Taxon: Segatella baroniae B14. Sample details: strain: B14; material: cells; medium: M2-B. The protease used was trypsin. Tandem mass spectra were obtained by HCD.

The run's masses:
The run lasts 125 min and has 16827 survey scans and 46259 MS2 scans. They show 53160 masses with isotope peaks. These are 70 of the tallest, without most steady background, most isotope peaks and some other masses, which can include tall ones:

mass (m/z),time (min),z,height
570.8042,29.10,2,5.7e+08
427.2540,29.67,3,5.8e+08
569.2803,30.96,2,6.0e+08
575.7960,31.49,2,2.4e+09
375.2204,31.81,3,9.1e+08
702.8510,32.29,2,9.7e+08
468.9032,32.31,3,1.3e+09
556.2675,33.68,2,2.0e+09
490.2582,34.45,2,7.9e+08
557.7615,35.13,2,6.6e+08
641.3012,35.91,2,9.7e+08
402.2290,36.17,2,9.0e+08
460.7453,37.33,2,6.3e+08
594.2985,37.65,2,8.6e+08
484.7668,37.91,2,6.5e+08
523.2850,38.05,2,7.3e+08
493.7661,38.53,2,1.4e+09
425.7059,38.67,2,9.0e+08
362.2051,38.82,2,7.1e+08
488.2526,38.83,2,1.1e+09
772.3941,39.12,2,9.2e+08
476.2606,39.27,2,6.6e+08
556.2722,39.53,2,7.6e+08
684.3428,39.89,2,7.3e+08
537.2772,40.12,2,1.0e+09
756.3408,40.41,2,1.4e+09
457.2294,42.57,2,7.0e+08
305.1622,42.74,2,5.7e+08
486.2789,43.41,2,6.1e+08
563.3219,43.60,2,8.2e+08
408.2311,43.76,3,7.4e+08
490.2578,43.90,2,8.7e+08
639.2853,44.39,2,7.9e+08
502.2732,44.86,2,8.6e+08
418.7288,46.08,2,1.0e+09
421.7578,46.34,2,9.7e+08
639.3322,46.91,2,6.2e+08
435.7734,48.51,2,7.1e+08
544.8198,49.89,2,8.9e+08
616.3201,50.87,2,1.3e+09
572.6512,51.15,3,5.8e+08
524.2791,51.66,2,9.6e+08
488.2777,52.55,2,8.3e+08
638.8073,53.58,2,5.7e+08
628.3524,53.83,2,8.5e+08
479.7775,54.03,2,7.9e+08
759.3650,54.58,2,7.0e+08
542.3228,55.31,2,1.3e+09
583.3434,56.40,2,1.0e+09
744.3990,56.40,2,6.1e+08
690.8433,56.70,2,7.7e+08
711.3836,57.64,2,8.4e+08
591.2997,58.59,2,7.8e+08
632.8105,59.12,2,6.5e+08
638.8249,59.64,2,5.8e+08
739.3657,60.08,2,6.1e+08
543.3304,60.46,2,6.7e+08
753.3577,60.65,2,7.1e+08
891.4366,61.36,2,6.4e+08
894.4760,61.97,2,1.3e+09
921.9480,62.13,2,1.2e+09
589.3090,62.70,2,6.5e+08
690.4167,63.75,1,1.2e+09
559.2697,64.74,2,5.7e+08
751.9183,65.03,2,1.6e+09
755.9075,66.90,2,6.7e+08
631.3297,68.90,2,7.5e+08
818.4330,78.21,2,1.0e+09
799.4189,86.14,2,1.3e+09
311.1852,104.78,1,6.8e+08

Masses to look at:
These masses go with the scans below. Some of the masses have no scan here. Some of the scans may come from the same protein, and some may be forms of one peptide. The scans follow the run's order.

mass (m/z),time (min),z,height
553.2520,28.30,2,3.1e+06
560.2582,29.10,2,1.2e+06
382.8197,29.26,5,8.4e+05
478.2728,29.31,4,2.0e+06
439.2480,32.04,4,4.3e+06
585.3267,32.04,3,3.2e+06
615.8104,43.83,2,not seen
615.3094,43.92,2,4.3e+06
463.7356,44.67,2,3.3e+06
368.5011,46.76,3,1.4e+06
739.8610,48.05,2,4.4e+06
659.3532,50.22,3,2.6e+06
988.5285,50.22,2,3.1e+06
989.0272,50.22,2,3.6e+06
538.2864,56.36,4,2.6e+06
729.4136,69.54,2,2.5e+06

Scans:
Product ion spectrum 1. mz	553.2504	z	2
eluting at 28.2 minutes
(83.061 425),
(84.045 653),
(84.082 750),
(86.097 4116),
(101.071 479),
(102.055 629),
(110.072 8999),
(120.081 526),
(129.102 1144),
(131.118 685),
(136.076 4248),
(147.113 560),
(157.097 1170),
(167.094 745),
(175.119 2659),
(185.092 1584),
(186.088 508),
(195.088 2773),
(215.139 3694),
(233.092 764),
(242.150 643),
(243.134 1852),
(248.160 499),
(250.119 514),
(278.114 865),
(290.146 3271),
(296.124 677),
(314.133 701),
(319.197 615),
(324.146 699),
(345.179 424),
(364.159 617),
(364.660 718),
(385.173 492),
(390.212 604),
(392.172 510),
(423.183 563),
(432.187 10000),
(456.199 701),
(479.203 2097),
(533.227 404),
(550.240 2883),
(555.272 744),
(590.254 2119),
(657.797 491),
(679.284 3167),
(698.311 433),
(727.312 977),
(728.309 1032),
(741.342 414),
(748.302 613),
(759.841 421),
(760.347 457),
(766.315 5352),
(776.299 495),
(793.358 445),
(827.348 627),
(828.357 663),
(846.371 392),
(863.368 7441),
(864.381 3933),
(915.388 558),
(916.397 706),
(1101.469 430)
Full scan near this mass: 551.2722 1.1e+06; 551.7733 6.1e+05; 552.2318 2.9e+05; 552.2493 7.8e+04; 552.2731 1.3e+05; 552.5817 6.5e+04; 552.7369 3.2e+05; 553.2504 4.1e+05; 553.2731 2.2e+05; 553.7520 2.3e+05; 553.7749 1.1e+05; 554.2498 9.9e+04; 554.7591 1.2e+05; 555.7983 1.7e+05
Interpreted peaks:
175.12	y1 +R
392.17	y3 +GC[Carbamidomethyl]
479.20	y4 +S
550.24	y5 +A
679.28	y6 +E
766.32	y7 +S
863.37	y8 +P
432.19	y8++
243.13	b2 +LE
748.30	y7-H2O
423.18	y8-H2O++
215.14	a2
157.10	int(PS-CO)
185.09	int(PS)
296.12	int(EPS-H2O)
314.13	int(EPS)
385.17	int(PSEA)
84.05	Imm-E-H2O
86.10	Imm-L/I
102.06	Imm-E
ID: LEPSEASGC[Carbamidomethyl]R
Chance of being right: 99%
Other possibilities: none
Further peaks fit a co-eluting peptide: HGFGGVGQSTHGQDDR (3+, m/z 552.25): b2 195.09, y2 290.15, b5 456.20, y4 533.23, y5 590.25, y6 727.31, y7 828.36, y8 915.39

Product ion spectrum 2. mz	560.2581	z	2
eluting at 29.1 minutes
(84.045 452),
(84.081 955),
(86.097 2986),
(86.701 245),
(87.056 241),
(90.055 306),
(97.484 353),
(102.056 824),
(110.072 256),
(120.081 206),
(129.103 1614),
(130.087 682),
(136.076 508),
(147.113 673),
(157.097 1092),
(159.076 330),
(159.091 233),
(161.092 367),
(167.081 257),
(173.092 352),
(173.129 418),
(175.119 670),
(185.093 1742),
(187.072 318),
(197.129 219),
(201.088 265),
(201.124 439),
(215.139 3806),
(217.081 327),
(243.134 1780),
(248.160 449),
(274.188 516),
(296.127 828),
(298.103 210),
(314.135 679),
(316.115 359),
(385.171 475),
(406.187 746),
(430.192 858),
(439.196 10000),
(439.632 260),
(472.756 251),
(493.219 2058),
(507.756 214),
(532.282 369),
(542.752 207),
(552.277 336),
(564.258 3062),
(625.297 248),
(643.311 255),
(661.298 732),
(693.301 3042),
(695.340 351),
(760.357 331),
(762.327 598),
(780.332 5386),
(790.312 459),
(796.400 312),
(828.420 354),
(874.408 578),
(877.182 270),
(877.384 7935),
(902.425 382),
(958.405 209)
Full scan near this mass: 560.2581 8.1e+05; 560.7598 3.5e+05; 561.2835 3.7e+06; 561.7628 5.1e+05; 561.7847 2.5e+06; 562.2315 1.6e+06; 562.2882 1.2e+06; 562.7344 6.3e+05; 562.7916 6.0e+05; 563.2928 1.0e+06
Relative to scan 1, the neutral mass is about 14.02 Da heavier. The peaks in common include scan 1's b2 and y1. Moved by the same mass: that scan's y3 to 406.19, y4 to 493.22, y5 to 564.26, y6 to 693.30, y7 to 780.33.
Interpreted peaks:
175.12	y1 +R
406.19	y3 +GC[Propionamide]
493.22	y4 +S
564.26	y5 +A
693.30	y6 +E
780.33	y7 +S
877.38	y8 +P
439.20	y8++
243.13	b2 +LE
762.33	y7-H2O
430.19	y8-H2O++
215.14	a2
157.10	int(PS-CO)
159.08	int(AS)
167.08	int(PS-H2O)
173.09	int(EA-CO)
185.09	int(PS)
201.09	int(EA)
217.08	int(SE)
296.13	int(EPS-H2O)
314.14	int(EPS)
385.17	int(PSEA)
84.05	Imm-E-H2O
86.10	Imm-L/I
102.06	Imm-E
ID: LEPSEASGC[Propionamide]R
Chance of being right: 75%
Other possibilities: none

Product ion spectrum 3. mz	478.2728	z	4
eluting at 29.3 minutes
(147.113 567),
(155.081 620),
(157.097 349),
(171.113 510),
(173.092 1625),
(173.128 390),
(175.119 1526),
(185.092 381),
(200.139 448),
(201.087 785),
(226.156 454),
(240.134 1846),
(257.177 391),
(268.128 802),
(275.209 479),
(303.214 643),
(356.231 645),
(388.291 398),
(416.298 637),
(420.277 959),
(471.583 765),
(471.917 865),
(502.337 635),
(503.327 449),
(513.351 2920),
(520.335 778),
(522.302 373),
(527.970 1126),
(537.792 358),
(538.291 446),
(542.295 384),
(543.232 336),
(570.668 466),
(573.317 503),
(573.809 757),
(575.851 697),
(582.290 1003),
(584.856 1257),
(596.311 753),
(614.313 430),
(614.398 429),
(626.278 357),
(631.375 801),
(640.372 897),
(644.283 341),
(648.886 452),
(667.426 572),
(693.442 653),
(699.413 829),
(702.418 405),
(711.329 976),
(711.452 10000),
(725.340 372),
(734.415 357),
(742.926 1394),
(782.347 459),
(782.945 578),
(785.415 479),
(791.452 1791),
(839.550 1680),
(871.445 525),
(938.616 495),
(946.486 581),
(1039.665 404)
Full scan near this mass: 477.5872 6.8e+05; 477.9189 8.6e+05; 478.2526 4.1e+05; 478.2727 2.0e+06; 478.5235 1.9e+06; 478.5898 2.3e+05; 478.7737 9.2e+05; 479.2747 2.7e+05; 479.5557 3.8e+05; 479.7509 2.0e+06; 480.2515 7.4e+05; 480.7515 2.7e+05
Interpreted peaks:
175.12	y1 +R
303.21	y2 +K
416.30	y3 +I
513.35	y4 +P
257.18	y4++
614.40	y5 +T
711.45	y6 +P
356.23	y6++
839.55	y7 +K
420.28	y7++
938.62	y8 +V
1039.67	y9 +T
520.34	y9++
584.86	y10++ +E
648.89	y11++ +Q
699.41	y12++ +T
742.93	y13++ +S
791.45	y14++ +P
527.97	y14+++
570.67	y15+++ +K
201.09	b2 +AE
614.31	b6
200.14	y3-NH3++
693.44	y6-H2O
575.85	y10-H2O++
640.37	y11-NH3++
734.42	y13-NH3++
782.95	y14-NH3++
725.34	b7-NH3
173.09	a2
157.10	int(PS-CO)
185.09	int(PS)
226.16	int(KP)
ID: AEKPSTQETVKPTPIKR
Chance of being right: 99%
Other possibilities: none

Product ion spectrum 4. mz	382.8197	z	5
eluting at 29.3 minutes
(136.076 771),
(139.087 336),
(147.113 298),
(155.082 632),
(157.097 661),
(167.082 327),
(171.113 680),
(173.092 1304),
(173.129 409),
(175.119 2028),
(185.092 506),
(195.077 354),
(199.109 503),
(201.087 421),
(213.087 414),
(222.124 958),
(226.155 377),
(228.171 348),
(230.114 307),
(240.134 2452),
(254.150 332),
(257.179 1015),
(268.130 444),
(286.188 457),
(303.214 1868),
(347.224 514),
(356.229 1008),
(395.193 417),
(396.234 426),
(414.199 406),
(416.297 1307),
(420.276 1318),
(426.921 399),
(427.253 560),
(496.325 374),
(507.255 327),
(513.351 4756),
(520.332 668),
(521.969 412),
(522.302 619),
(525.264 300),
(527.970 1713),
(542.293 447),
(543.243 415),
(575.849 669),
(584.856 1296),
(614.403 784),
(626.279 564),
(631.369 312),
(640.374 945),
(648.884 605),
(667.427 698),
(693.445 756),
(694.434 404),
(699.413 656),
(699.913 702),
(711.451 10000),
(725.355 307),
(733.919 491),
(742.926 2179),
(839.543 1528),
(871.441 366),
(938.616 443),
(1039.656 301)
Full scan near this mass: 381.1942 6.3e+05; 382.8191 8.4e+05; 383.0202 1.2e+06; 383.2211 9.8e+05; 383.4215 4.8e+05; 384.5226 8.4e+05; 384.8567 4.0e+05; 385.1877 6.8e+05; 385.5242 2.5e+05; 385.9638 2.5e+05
Same neutral mass as scan 3, at another charge and at about the same time. Recurring here: that scan's y8, y9, y9++, y10++, y11++, y12++, y13++ and y14+++.
Interpreted peaks:
175.12	y1 +R
303.21	y2 +K
416.30	y3 +I
513.35	y4 +P
257.18	y4++
614.40	y5 +T
711.45	y6 +P
356.23	y6++
839.54	y7 +K
420.28	y7++
938.62	y8 +V
1039.66	y9 +T
520.33	y9++
347.22	y9+++
584.86	y10++ +E
648.88	y11++ +Q
699.41	y12++ +T
742.93	y13++ +S
527.97	y14+++ +P
201.09	b2 +AE
286.19	y2-NH3
496.33	y4-NH3
693.45	y6-H2O
575.85	y10-H2O++
640.37	y11-NH3++
733.92	y13-H2O++
173.09	a2
157.10	int(PS-CO)
167.08	int(PS-H2O)
171.11	int(PT-CO)
185.09	int(PS)
199.11	int(PT)
226.16	int(KP)
228.17	int(VK)
230.11	int(TQ)
414.20	int(PSTQ)
543.24	int(PSTQE)
699.91	y12++ 13C
ID: AEKPSTQETVKPTPIKR
Chance of being right: 99%
Other possibilities: none

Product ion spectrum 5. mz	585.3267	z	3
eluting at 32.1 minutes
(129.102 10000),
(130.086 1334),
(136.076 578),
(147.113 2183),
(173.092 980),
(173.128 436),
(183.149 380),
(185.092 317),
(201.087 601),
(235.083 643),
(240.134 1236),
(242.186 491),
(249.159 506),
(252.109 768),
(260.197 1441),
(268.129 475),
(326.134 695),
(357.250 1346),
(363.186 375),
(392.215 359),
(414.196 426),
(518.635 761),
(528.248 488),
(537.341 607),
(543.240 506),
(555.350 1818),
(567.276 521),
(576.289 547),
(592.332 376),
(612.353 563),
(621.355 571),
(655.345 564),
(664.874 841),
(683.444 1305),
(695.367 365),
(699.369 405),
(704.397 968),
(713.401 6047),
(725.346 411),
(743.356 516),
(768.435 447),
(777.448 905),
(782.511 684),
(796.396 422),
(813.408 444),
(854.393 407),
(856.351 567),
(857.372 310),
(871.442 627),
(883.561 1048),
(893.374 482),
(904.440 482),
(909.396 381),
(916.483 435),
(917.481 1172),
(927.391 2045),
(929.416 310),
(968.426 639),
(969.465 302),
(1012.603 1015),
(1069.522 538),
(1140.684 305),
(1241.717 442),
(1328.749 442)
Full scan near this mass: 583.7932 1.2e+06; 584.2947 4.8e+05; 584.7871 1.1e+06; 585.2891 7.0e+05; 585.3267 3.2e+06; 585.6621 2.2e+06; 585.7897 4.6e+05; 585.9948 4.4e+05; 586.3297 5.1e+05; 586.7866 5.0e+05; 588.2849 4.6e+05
Compared with scan 3, the neutral mass is about 156.10 Da lighter. Recurring here: scan 3's b2. Moved by the same mass: scan 3's y2 to 147.11 (y1 here), y3 to 260.20 (y2 here), y4 to 357.25 (y3 here), y6 to 555.35 (y5 here), y7 to 683.44 (y6 here).
Interpreted peaks:
147.11	y1 +K
260.20	y2 +I
357.25	y3 +P
555.35	y5 +PT
683.44	y6 +K
782.51	y7 +V
883.56	y8 +T
1012.60	y9 +E
1241.72	y11 +TQ
621.36	y11++
1328.75	y12 +S
664.87	y12++
713.40	y13++ +P
777.45	y14++ +K
518.64	y14+++
201.09	b2 +AE
699.37	b13++
129.10	y1-H2O
130.09	y1-NH3
242.19	y2-H2O
537.34	y5-H2O
612.35	y11-H2O++
704.40	y13-H2O++
725.35	b7-NH3
854.39	b8-NH3
173.09	a2
185.09	int(PS)
414.20	int(PSTQ)
543.24	int(PSTQE)
ID: AEKPSTQETVKPTPIK
Chance of being right: 99%
Other possibilities: none

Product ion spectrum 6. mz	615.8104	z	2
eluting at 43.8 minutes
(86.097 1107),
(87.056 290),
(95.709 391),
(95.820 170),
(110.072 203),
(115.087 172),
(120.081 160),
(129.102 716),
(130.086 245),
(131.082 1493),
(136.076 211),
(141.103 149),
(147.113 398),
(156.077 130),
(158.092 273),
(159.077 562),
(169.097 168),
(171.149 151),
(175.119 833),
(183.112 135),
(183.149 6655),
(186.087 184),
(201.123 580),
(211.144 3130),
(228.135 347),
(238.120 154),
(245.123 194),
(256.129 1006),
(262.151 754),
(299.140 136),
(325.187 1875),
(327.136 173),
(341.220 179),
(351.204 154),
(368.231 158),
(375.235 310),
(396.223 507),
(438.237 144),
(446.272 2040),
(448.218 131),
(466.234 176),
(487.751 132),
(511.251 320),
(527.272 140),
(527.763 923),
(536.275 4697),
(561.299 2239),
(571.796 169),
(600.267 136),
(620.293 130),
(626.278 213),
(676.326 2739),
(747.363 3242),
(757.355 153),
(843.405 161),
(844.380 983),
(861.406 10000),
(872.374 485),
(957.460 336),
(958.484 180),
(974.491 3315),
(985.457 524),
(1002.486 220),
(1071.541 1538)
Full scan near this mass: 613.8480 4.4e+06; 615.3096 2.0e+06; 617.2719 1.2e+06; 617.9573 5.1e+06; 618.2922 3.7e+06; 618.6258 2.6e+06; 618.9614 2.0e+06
Interpreted peaks:
175.12	y1 +R
262.15	y2 +S
375.24	y3 +I
446.27	y4 +A
561.30	y5 +D
676.33	y6 +D
747.36	y7 +A
861.41	y8 +N
974.49	y9 +L
487.75	y9++
1071.54	y10 +P
536.28	y10++
571.80	y11++ +A
159.08	b2 +SA
256.13	b3 +P
158.09	y1-NH3
245.12	y2-NH3
844.38	y8-NH3
957.46	y9-NH3
527.27	y10-H2O++
527.76	y10-NH3++
238.12	b3-H2O
351.20	b4-H2O
466.23	b5-NH3
131.08	a2
228.14	a3
141.10	int(AP-CO)
169.10	int(AP)
183.11	int(IS-H2O)
183.15	int(PL-CO)
186.09	int(NA)
201.12	int(IS)
211.14	int(PL)
325.19	int(PLN)
396.22	int(APLN)
511.25	int(PLNAD)
626.28	int(PLNADD)
86.10	Imm-L/I
87.06	Imm-N
ID: SAPLNADDAISR picked at isotope +1
Chance of being right: 99%
Other possibilities: none

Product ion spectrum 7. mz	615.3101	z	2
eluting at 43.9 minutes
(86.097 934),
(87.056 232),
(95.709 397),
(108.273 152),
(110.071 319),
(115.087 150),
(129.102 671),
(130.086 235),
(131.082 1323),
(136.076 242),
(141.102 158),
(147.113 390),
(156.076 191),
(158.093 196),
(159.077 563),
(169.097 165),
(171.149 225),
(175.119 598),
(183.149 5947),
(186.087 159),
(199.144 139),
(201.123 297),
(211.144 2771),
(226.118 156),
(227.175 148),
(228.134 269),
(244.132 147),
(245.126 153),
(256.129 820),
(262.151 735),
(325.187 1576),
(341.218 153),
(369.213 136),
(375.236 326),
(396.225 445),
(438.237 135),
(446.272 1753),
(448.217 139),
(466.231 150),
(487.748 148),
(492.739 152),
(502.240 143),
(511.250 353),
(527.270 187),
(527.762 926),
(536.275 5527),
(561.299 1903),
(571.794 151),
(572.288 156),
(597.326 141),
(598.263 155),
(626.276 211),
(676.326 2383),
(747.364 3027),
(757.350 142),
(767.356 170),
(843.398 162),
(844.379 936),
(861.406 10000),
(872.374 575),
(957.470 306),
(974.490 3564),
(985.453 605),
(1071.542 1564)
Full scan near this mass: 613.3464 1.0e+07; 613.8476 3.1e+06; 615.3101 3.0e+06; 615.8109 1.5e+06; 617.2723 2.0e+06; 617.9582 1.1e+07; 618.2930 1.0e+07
Interpreted peaks:
175.12	y1 +R
262.15	y2 +S
375.24	y3 +I
446.27	y4 +A
561.30	y5 +D
676.33	y6 +D
747.36	y7 +A
861.41	y8 +N
974.49	y9 +L
487.75	y9++
1071.54	y10 +P
536.28	y10++
571.79	y11++ +A
159.08	b2 +SA
256.13	b3 +P
369.21	b4 +L
158.09	y1-NH3
245.13	y2-NH3
843.40	y8-H2O
844.38	y8-NH3
957.47	y9-NH3
527.27	y10-H2O++
527.76	y10-NH3++
466.23	b5-NH3
131.08	a2
228.13	a3
341.22	a4
141.10	int(AP-CO)
169.10	int(AP)
183.15	int(PL-CO)
186.09	int(NA)
201.12	int(IS)
211.14	int(PL)
325.19	int(PLN)
396.23	int(APLN)
511.25	int(PLNAD)
626.28	int(PLNADD)
86.10	Imm-L/I
87.06	Imm-N
ID: SAPLNADDAISR
Chance of being right: 99%
Other possibilities: none

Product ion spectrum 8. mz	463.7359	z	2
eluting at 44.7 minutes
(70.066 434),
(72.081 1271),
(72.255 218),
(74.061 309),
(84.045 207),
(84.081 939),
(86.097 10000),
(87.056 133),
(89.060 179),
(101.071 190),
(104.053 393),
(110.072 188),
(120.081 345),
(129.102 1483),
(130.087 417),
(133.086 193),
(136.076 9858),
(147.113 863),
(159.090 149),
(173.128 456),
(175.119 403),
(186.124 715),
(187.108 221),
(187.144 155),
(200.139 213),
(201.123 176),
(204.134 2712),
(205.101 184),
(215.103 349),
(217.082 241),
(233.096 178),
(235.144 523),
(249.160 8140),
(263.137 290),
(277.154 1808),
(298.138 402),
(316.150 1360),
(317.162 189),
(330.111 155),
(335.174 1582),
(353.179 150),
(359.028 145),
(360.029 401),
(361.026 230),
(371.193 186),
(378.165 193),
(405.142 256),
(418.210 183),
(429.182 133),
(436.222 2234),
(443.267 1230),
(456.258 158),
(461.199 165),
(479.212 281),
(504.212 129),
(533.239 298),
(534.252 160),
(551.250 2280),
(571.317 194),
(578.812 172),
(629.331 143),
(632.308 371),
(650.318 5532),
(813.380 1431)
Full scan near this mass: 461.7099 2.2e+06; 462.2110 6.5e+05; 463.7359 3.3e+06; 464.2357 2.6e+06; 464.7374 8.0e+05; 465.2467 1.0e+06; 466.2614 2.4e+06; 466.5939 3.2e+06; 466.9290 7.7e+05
Interpreted peaks:
147.11	y1 +K
204.13	y2 +G
335.17	y3 +M
436.22	y4 +T
551.25	y5 +D
650.32	y6 +V
813.38	y7 +Y
277.15	b2 +LY
129.10	y1-H2O
130.09	y1-NH3
186.12	y2-H2O
187.11	y2-NH3
317.16	y3-H2O
418.21	y4-H2O
533.24	y5-H2O
632.31	y6-H2O
249.16	a2
205.10	int(TM-CO)
215.10	int(VD)
217.08	int(DT)
233.10	int(TM)
235.14	int(YV-CO)
263.14	int(YV)
298.14	int(VDT-H2O)
316.15	int(VDT)
378.17	int(YVD)
405.14	int(DTMG)
479.21	int(YVDT)
72.08	Imm-V
74.06	Imm-T
84.08	Imm-K-NH3
86.10	Imm-L/I
104.05	Imm-M
136.08	Imm-Y
ID: LYVDTMGK
Chance of being right: 99%
Other possibilities: none

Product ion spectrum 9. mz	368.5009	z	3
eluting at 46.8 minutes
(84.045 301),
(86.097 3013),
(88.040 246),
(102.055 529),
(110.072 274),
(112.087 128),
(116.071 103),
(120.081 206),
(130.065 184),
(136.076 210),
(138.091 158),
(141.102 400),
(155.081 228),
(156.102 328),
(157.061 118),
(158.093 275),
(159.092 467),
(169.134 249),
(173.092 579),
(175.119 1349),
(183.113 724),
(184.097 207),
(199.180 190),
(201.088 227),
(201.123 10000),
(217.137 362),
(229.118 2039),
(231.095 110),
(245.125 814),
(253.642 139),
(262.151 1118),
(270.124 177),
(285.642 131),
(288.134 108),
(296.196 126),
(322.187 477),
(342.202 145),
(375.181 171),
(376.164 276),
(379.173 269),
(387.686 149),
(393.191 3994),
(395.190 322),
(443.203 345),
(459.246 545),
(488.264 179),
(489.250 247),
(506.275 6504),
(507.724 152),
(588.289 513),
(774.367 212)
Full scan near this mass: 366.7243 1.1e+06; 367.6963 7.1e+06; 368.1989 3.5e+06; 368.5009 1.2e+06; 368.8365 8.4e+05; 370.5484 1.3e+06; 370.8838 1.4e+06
Interpreted peaks:
175.12	y1 +R
322.19	y2 +F
459.25	y3 +H
588.29	y4 +E
774.37	y5 +W
387.69	y5++
201.09	b2 +AE
158.09	y1-NH3
285.64	y4-H2O++
379.17	y5-NH3++
443.20	y6-H2O++
507.72	y7-H2O++
173.09	a2
84.05	Imm-E-H2O
102.06	Imm-E
110.07	Imm-H
112.09	Imm-R-NH3
120.08	Imm-F
159.09	Imm-W
ID: AEEWEHFR
Chance of being right: 99%
Other possibilities: none

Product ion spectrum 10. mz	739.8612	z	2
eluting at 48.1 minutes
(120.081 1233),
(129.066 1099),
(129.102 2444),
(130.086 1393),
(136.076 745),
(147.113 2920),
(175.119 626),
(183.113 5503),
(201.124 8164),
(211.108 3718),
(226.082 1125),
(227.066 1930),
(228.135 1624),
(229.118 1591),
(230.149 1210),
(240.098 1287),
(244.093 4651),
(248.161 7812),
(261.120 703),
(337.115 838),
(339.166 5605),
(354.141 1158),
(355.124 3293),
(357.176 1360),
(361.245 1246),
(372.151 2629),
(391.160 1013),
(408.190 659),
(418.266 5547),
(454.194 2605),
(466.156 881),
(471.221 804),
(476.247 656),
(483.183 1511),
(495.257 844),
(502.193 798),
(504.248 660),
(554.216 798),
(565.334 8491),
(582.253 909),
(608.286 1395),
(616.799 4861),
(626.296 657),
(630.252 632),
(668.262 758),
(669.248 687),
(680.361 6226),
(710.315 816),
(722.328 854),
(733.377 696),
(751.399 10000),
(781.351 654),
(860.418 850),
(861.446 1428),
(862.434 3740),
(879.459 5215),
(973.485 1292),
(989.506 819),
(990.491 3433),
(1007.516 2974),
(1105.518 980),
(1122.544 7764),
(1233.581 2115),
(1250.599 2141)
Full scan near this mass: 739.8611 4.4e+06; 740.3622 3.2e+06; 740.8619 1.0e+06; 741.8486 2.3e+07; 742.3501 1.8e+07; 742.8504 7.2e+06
Interpreted peaks:
147.11	y1 +K
248.16	y2 +T
361.25	y3 +I
418.27	y4 +G
565.33	y5 +F
680.36	y6 +D
751.40	y7 +A
879.46	y8 +Q
1007.52	y9 +Q
1122.54	y10 +D
1250.60	y11 +Q
229.12	b2 +EV
357.18	b3 +Q
129.10	y1-H2O
130.09	y1-NH3
230.15	y2-H2O
861.45	y8-H2O
862.43	y8-NH3
989.51	y9-H2O
990.49	y9-NH3
495.26	y9-H2O++
1105.52	y10-NH3
1233.58	y11-NH3
616.80	y11-H2O++
211.11	b2-H2O
339.17	b3-H2O
454.19	b4-H2O
582.25	b5-H2O
710.32	b6-H2O
781.35	b7-H2O
201.12	a2
228.14	int(VQ)
244.09	int(QD)
372.15	int(QDQ)
391.16	int(ADFG)
471.22	int(VQDQ)
120.08	Imm-F
ID: EVQDQQADFGITK
Chance of being right: 99%
Other possibilities: none

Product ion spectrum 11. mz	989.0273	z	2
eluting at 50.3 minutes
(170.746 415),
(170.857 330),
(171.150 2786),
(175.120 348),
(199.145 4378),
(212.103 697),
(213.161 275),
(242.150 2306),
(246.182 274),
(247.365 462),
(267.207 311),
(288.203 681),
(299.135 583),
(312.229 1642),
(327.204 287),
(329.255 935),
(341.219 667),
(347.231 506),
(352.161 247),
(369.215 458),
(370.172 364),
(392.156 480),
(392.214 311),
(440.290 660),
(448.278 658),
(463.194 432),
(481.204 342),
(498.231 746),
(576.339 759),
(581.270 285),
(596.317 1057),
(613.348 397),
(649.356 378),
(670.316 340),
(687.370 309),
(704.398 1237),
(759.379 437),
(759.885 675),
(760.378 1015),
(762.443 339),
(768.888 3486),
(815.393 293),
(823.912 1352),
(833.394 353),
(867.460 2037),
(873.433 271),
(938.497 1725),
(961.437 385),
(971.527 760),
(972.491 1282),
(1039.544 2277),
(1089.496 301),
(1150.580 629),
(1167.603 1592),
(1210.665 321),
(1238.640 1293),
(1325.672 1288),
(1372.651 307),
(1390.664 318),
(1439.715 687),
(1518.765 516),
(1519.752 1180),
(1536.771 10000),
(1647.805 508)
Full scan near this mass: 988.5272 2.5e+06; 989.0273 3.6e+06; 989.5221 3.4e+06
Interpreted peaks:
246.18	y2 +VK
347.23	y3 +T
448.28	y4 +T
576.34	y5 +Q
704.40	y6 +Q
867.46	y7 +Y
938.50	y8 +A
1039.54	y9 +T
1167.60	y10 +Q
1238.64	y11 +A
1325.67	y12 +S
1439.72	y13 +N
1536.77	y14 +P
768.89	y14++
199.15	b2 +VV
312.23	b3 +L
440.29	b4 +Q
687.37	y6-NH3
1150.58	y10-NH3
1518.77	y14-H2O
1519.75	y14-NH3
759.89	y14-H2O++
760.38	y14-NH3++
1647.81	y15-NH3
823.91	y15-H2O++
171.15	a2
212.10	int(PN)
213.16	int(VL)
242.15	int(LQ)
299.14	int(PNS)
341.22	int(VLQ)
370.17	int(PNSA)
498.23	int(PNSAQ)
ID: VVLQPNSAQTAYQQTTVK picked at isotope +1
Chance of being right: 99%
Other possibilities: none

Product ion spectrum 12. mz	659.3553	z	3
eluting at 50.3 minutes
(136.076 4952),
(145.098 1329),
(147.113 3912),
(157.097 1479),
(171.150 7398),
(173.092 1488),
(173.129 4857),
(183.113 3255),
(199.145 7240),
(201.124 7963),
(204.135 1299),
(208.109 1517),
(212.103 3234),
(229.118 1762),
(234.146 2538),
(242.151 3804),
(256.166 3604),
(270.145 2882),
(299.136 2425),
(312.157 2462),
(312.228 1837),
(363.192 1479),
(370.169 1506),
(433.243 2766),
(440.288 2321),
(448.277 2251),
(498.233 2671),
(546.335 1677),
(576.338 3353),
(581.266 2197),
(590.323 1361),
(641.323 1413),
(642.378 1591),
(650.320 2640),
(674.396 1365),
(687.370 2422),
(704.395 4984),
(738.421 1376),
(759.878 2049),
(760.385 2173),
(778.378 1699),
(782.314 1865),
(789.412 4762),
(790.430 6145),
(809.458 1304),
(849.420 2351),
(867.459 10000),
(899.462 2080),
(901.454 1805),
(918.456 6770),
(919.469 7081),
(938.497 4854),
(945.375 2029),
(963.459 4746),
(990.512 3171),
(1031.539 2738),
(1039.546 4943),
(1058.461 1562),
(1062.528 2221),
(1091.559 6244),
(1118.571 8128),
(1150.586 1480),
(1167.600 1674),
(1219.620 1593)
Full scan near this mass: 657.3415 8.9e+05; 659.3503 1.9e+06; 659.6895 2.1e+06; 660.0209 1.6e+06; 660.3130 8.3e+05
Interpreted peaks:
147.11	y1 +K
448.28	y4 +TTV
576.34	y5 +Q
704.40	y6 +Q
867.46	y7 +Y
938.50	y8 +A
1039.55	y9 +T
1167.60	y10 +Q
199.15	b2 +VV
312.23	b3 +L
440.29	b4 +Q
738.42	b7 +PNS
809.46	b8 +A
687.37	y6-NH3
1150.59	y10-NH3
759.88	y14-H2O++
171.15	a2
299.14	int(PNS)
498.23	int(PNSAQ)
136.08	Imm-Y
760.39	y14-H2O++ 13C
ID: VVLQPNSAQTAYQQTTVK
Chance of being right: 99%
Other possibilities: none
Further peaks fit a co-eluting peptide: VTSLEDQLAQSK (2+, m/z 659.85): b2 201.12, y2 234.15, y4 433.24, y7 789.41, y8 918.46, y9 1031.54, y10 1118.57, y11 1219.62

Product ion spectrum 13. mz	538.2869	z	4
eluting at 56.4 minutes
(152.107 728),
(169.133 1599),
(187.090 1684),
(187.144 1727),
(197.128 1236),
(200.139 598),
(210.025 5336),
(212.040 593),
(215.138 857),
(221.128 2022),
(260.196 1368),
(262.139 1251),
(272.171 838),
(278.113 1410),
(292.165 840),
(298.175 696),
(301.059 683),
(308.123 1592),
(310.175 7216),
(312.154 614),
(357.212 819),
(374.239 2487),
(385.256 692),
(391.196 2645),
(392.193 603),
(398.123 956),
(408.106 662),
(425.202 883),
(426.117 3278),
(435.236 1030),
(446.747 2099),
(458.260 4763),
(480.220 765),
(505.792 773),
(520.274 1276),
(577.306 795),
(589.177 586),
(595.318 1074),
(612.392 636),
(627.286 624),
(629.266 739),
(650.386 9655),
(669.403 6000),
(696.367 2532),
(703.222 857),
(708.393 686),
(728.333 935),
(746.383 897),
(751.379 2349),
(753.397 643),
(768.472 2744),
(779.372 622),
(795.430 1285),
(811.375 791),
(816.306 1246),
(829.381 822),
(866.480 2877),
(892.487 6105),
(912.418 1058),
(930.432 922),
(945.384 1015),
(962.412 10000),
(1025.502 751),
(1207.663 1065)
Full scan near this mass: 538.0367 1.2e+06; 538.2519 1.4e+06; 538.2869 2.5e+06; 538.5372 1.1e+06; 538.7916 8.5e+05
Interpreted peaks:
262.14	y2 +DK
458.26	y4 +PV
595.32	y5 +H
696.37	y6 +T
795.43	y7 +V
892.49	y8 +P
446.75	y8++
1207.66	y11 +TTL
215.14	b2 +LT
577.31	y5-H2O
197.13	b2-H2O
298.18	b3-H2O
1025.50	b10-H2O
187.14	a2
312.15	int(PVD)
435.24	int(PVTH)
ID: LTTFDGAHVTTLPVTHPVDK picked at isotope +1
Chance of being right: 90%
Other possibilities: none

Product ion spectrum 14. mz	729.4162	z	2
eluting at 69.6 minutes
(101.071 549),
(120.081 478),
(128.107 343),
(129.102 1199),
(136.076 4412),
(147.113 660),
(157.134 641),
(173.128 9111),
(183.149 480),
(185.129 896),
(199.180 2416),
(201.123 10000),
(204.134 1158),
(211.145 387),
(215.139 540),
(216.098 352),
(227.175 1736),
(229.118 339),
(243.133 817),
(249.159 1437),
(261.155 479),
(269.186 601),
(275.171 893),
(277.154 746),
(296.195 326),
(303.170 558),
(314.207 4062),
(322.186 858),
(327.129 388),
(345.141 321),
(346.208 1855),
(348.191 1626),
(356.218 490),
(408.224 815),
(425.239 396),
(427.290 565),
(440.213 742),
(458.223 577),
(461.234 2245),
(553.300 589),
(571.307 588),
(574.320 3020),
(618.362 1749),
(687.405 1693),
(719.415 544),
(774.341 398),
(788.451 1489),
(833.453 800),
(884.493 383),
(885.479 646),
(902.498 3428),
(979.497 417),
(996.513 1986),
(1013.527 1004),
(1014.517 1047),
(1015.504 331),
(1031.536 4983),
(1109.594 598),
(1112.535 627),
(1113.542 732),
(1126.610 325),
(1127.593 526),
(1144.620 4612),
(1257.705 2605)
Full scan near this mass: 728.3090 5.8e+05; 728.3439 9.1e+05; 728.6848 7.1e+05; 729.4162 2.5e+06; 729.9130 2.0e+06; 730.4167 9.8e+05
Interpreted peaks:
147.11	y1 +K
204.13	y2 +G
275.17	y3 +A
346.21	y4 +A
461.23	y5 +D
574.32	y6 +L
687.41	y7 +I
788.45	y8 +T
902.50	y9 +N
1031.54	y10 +E
1144.62	y11 +L
1257.71	y12 +I
201.12	b2 +TV
314.21	b3 +I
427.29	b4 +L
129.10	y1-H2O
1013.53	y10-H2O
1014.52	y10-NH3
1126.61	y11-H2O
1127.59	y11-NH3
296.20	b3-H2O
173.13	a2
199.18	int(IL-CO)
215.14	int(TI)
216.10	int(NT)
227.18	int(IL)
229.12	int(LD)
243.13	int(LE)
327.13	int(ENT-H2O)
345.14	int(ENT)
356.22	int(ILE)
458.22	int(LENT)
ID: TVILENTILDAAGK
Chance of being right: 99%
Other possibilities: none

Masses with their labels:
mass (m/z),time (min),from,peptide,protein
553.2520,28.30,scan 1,LEPSEASGC[Carbamidomethyl]R,Beta-galactosidase (D8DV18)
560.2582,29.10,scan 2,LEPSEASGC[Propionamide]R (uncertain),"Beta-galactosidase (D8DV18), if the peptide is right"
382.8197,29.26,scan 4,AEKPSTQETVKPTPIKR,Uncharacterized protein (D8DUW8)
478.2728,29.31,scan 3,AEKPSTQETVKPTPIKR,Uncharacterized protein (D8DUW8)
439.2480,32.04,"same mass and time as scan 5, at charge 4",AEKPSTQETVKPTPIK,Uncharacterized protein (D8DUW8)
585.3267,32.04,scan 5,AEKPSTQETVKPTPIK,Uncharacterized protein (D8DUW8)
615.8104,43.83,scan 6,SAPLNADDAISR picked at isotope +1,Uncharacterized protein (D8DUW8)
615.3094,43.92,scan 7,SAPLNADDAISR,Uncharacterized protein (D8DUW8)
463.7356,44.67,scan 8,LYVDTMGK,Beta-galactosidase (D8DV18)
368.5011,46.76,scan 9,AEEWEHFR,Uncharacterized protein (D8DUW8)
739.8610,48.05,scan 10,EVQDQQADFGITK,Beta-galactosidase (D8DV18)
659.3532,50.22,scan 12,VVLQPNSAQTAYQQTTVK,Beta-galactosidase (D8DV18)
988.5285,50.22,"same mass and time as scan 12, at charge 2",VVLQPNSAQTAYQQTTVK,Beta-galactosidase (D8DV18)
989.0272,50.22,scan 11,VVLQPNSAQTAYQQTTVK picked at isotope +1,Beta-galactosidase (D8DV18)
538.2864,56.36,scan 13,LTTFDGAHVTTLPVTHPVDK picked at isotope +1,Beta-galactosidase (D8DV18)
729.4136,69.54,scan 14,TVILENTILDAAGK,Beta-galactosidase (D8DV18)

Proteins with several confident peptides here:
- Scans 1, 8, 10, 11, 12, 13 and 14: 6 peptides of Beta-galactosidase (PBR_1218, D8DV18, Segatella baroniae). These scans cover residues 76-85, 237-250, 259-276, 625-644, 703-710 and 848-860 of its 860 residues. Scan 2 may belong here too.
- Scans 3, 4, 5, 6, 7 and 9: 4 peptides of Uncharacterized protein (PBR_1871, D8DUW8, Segatella baroniae). These scans cover residues 45-81 of its 153 residues.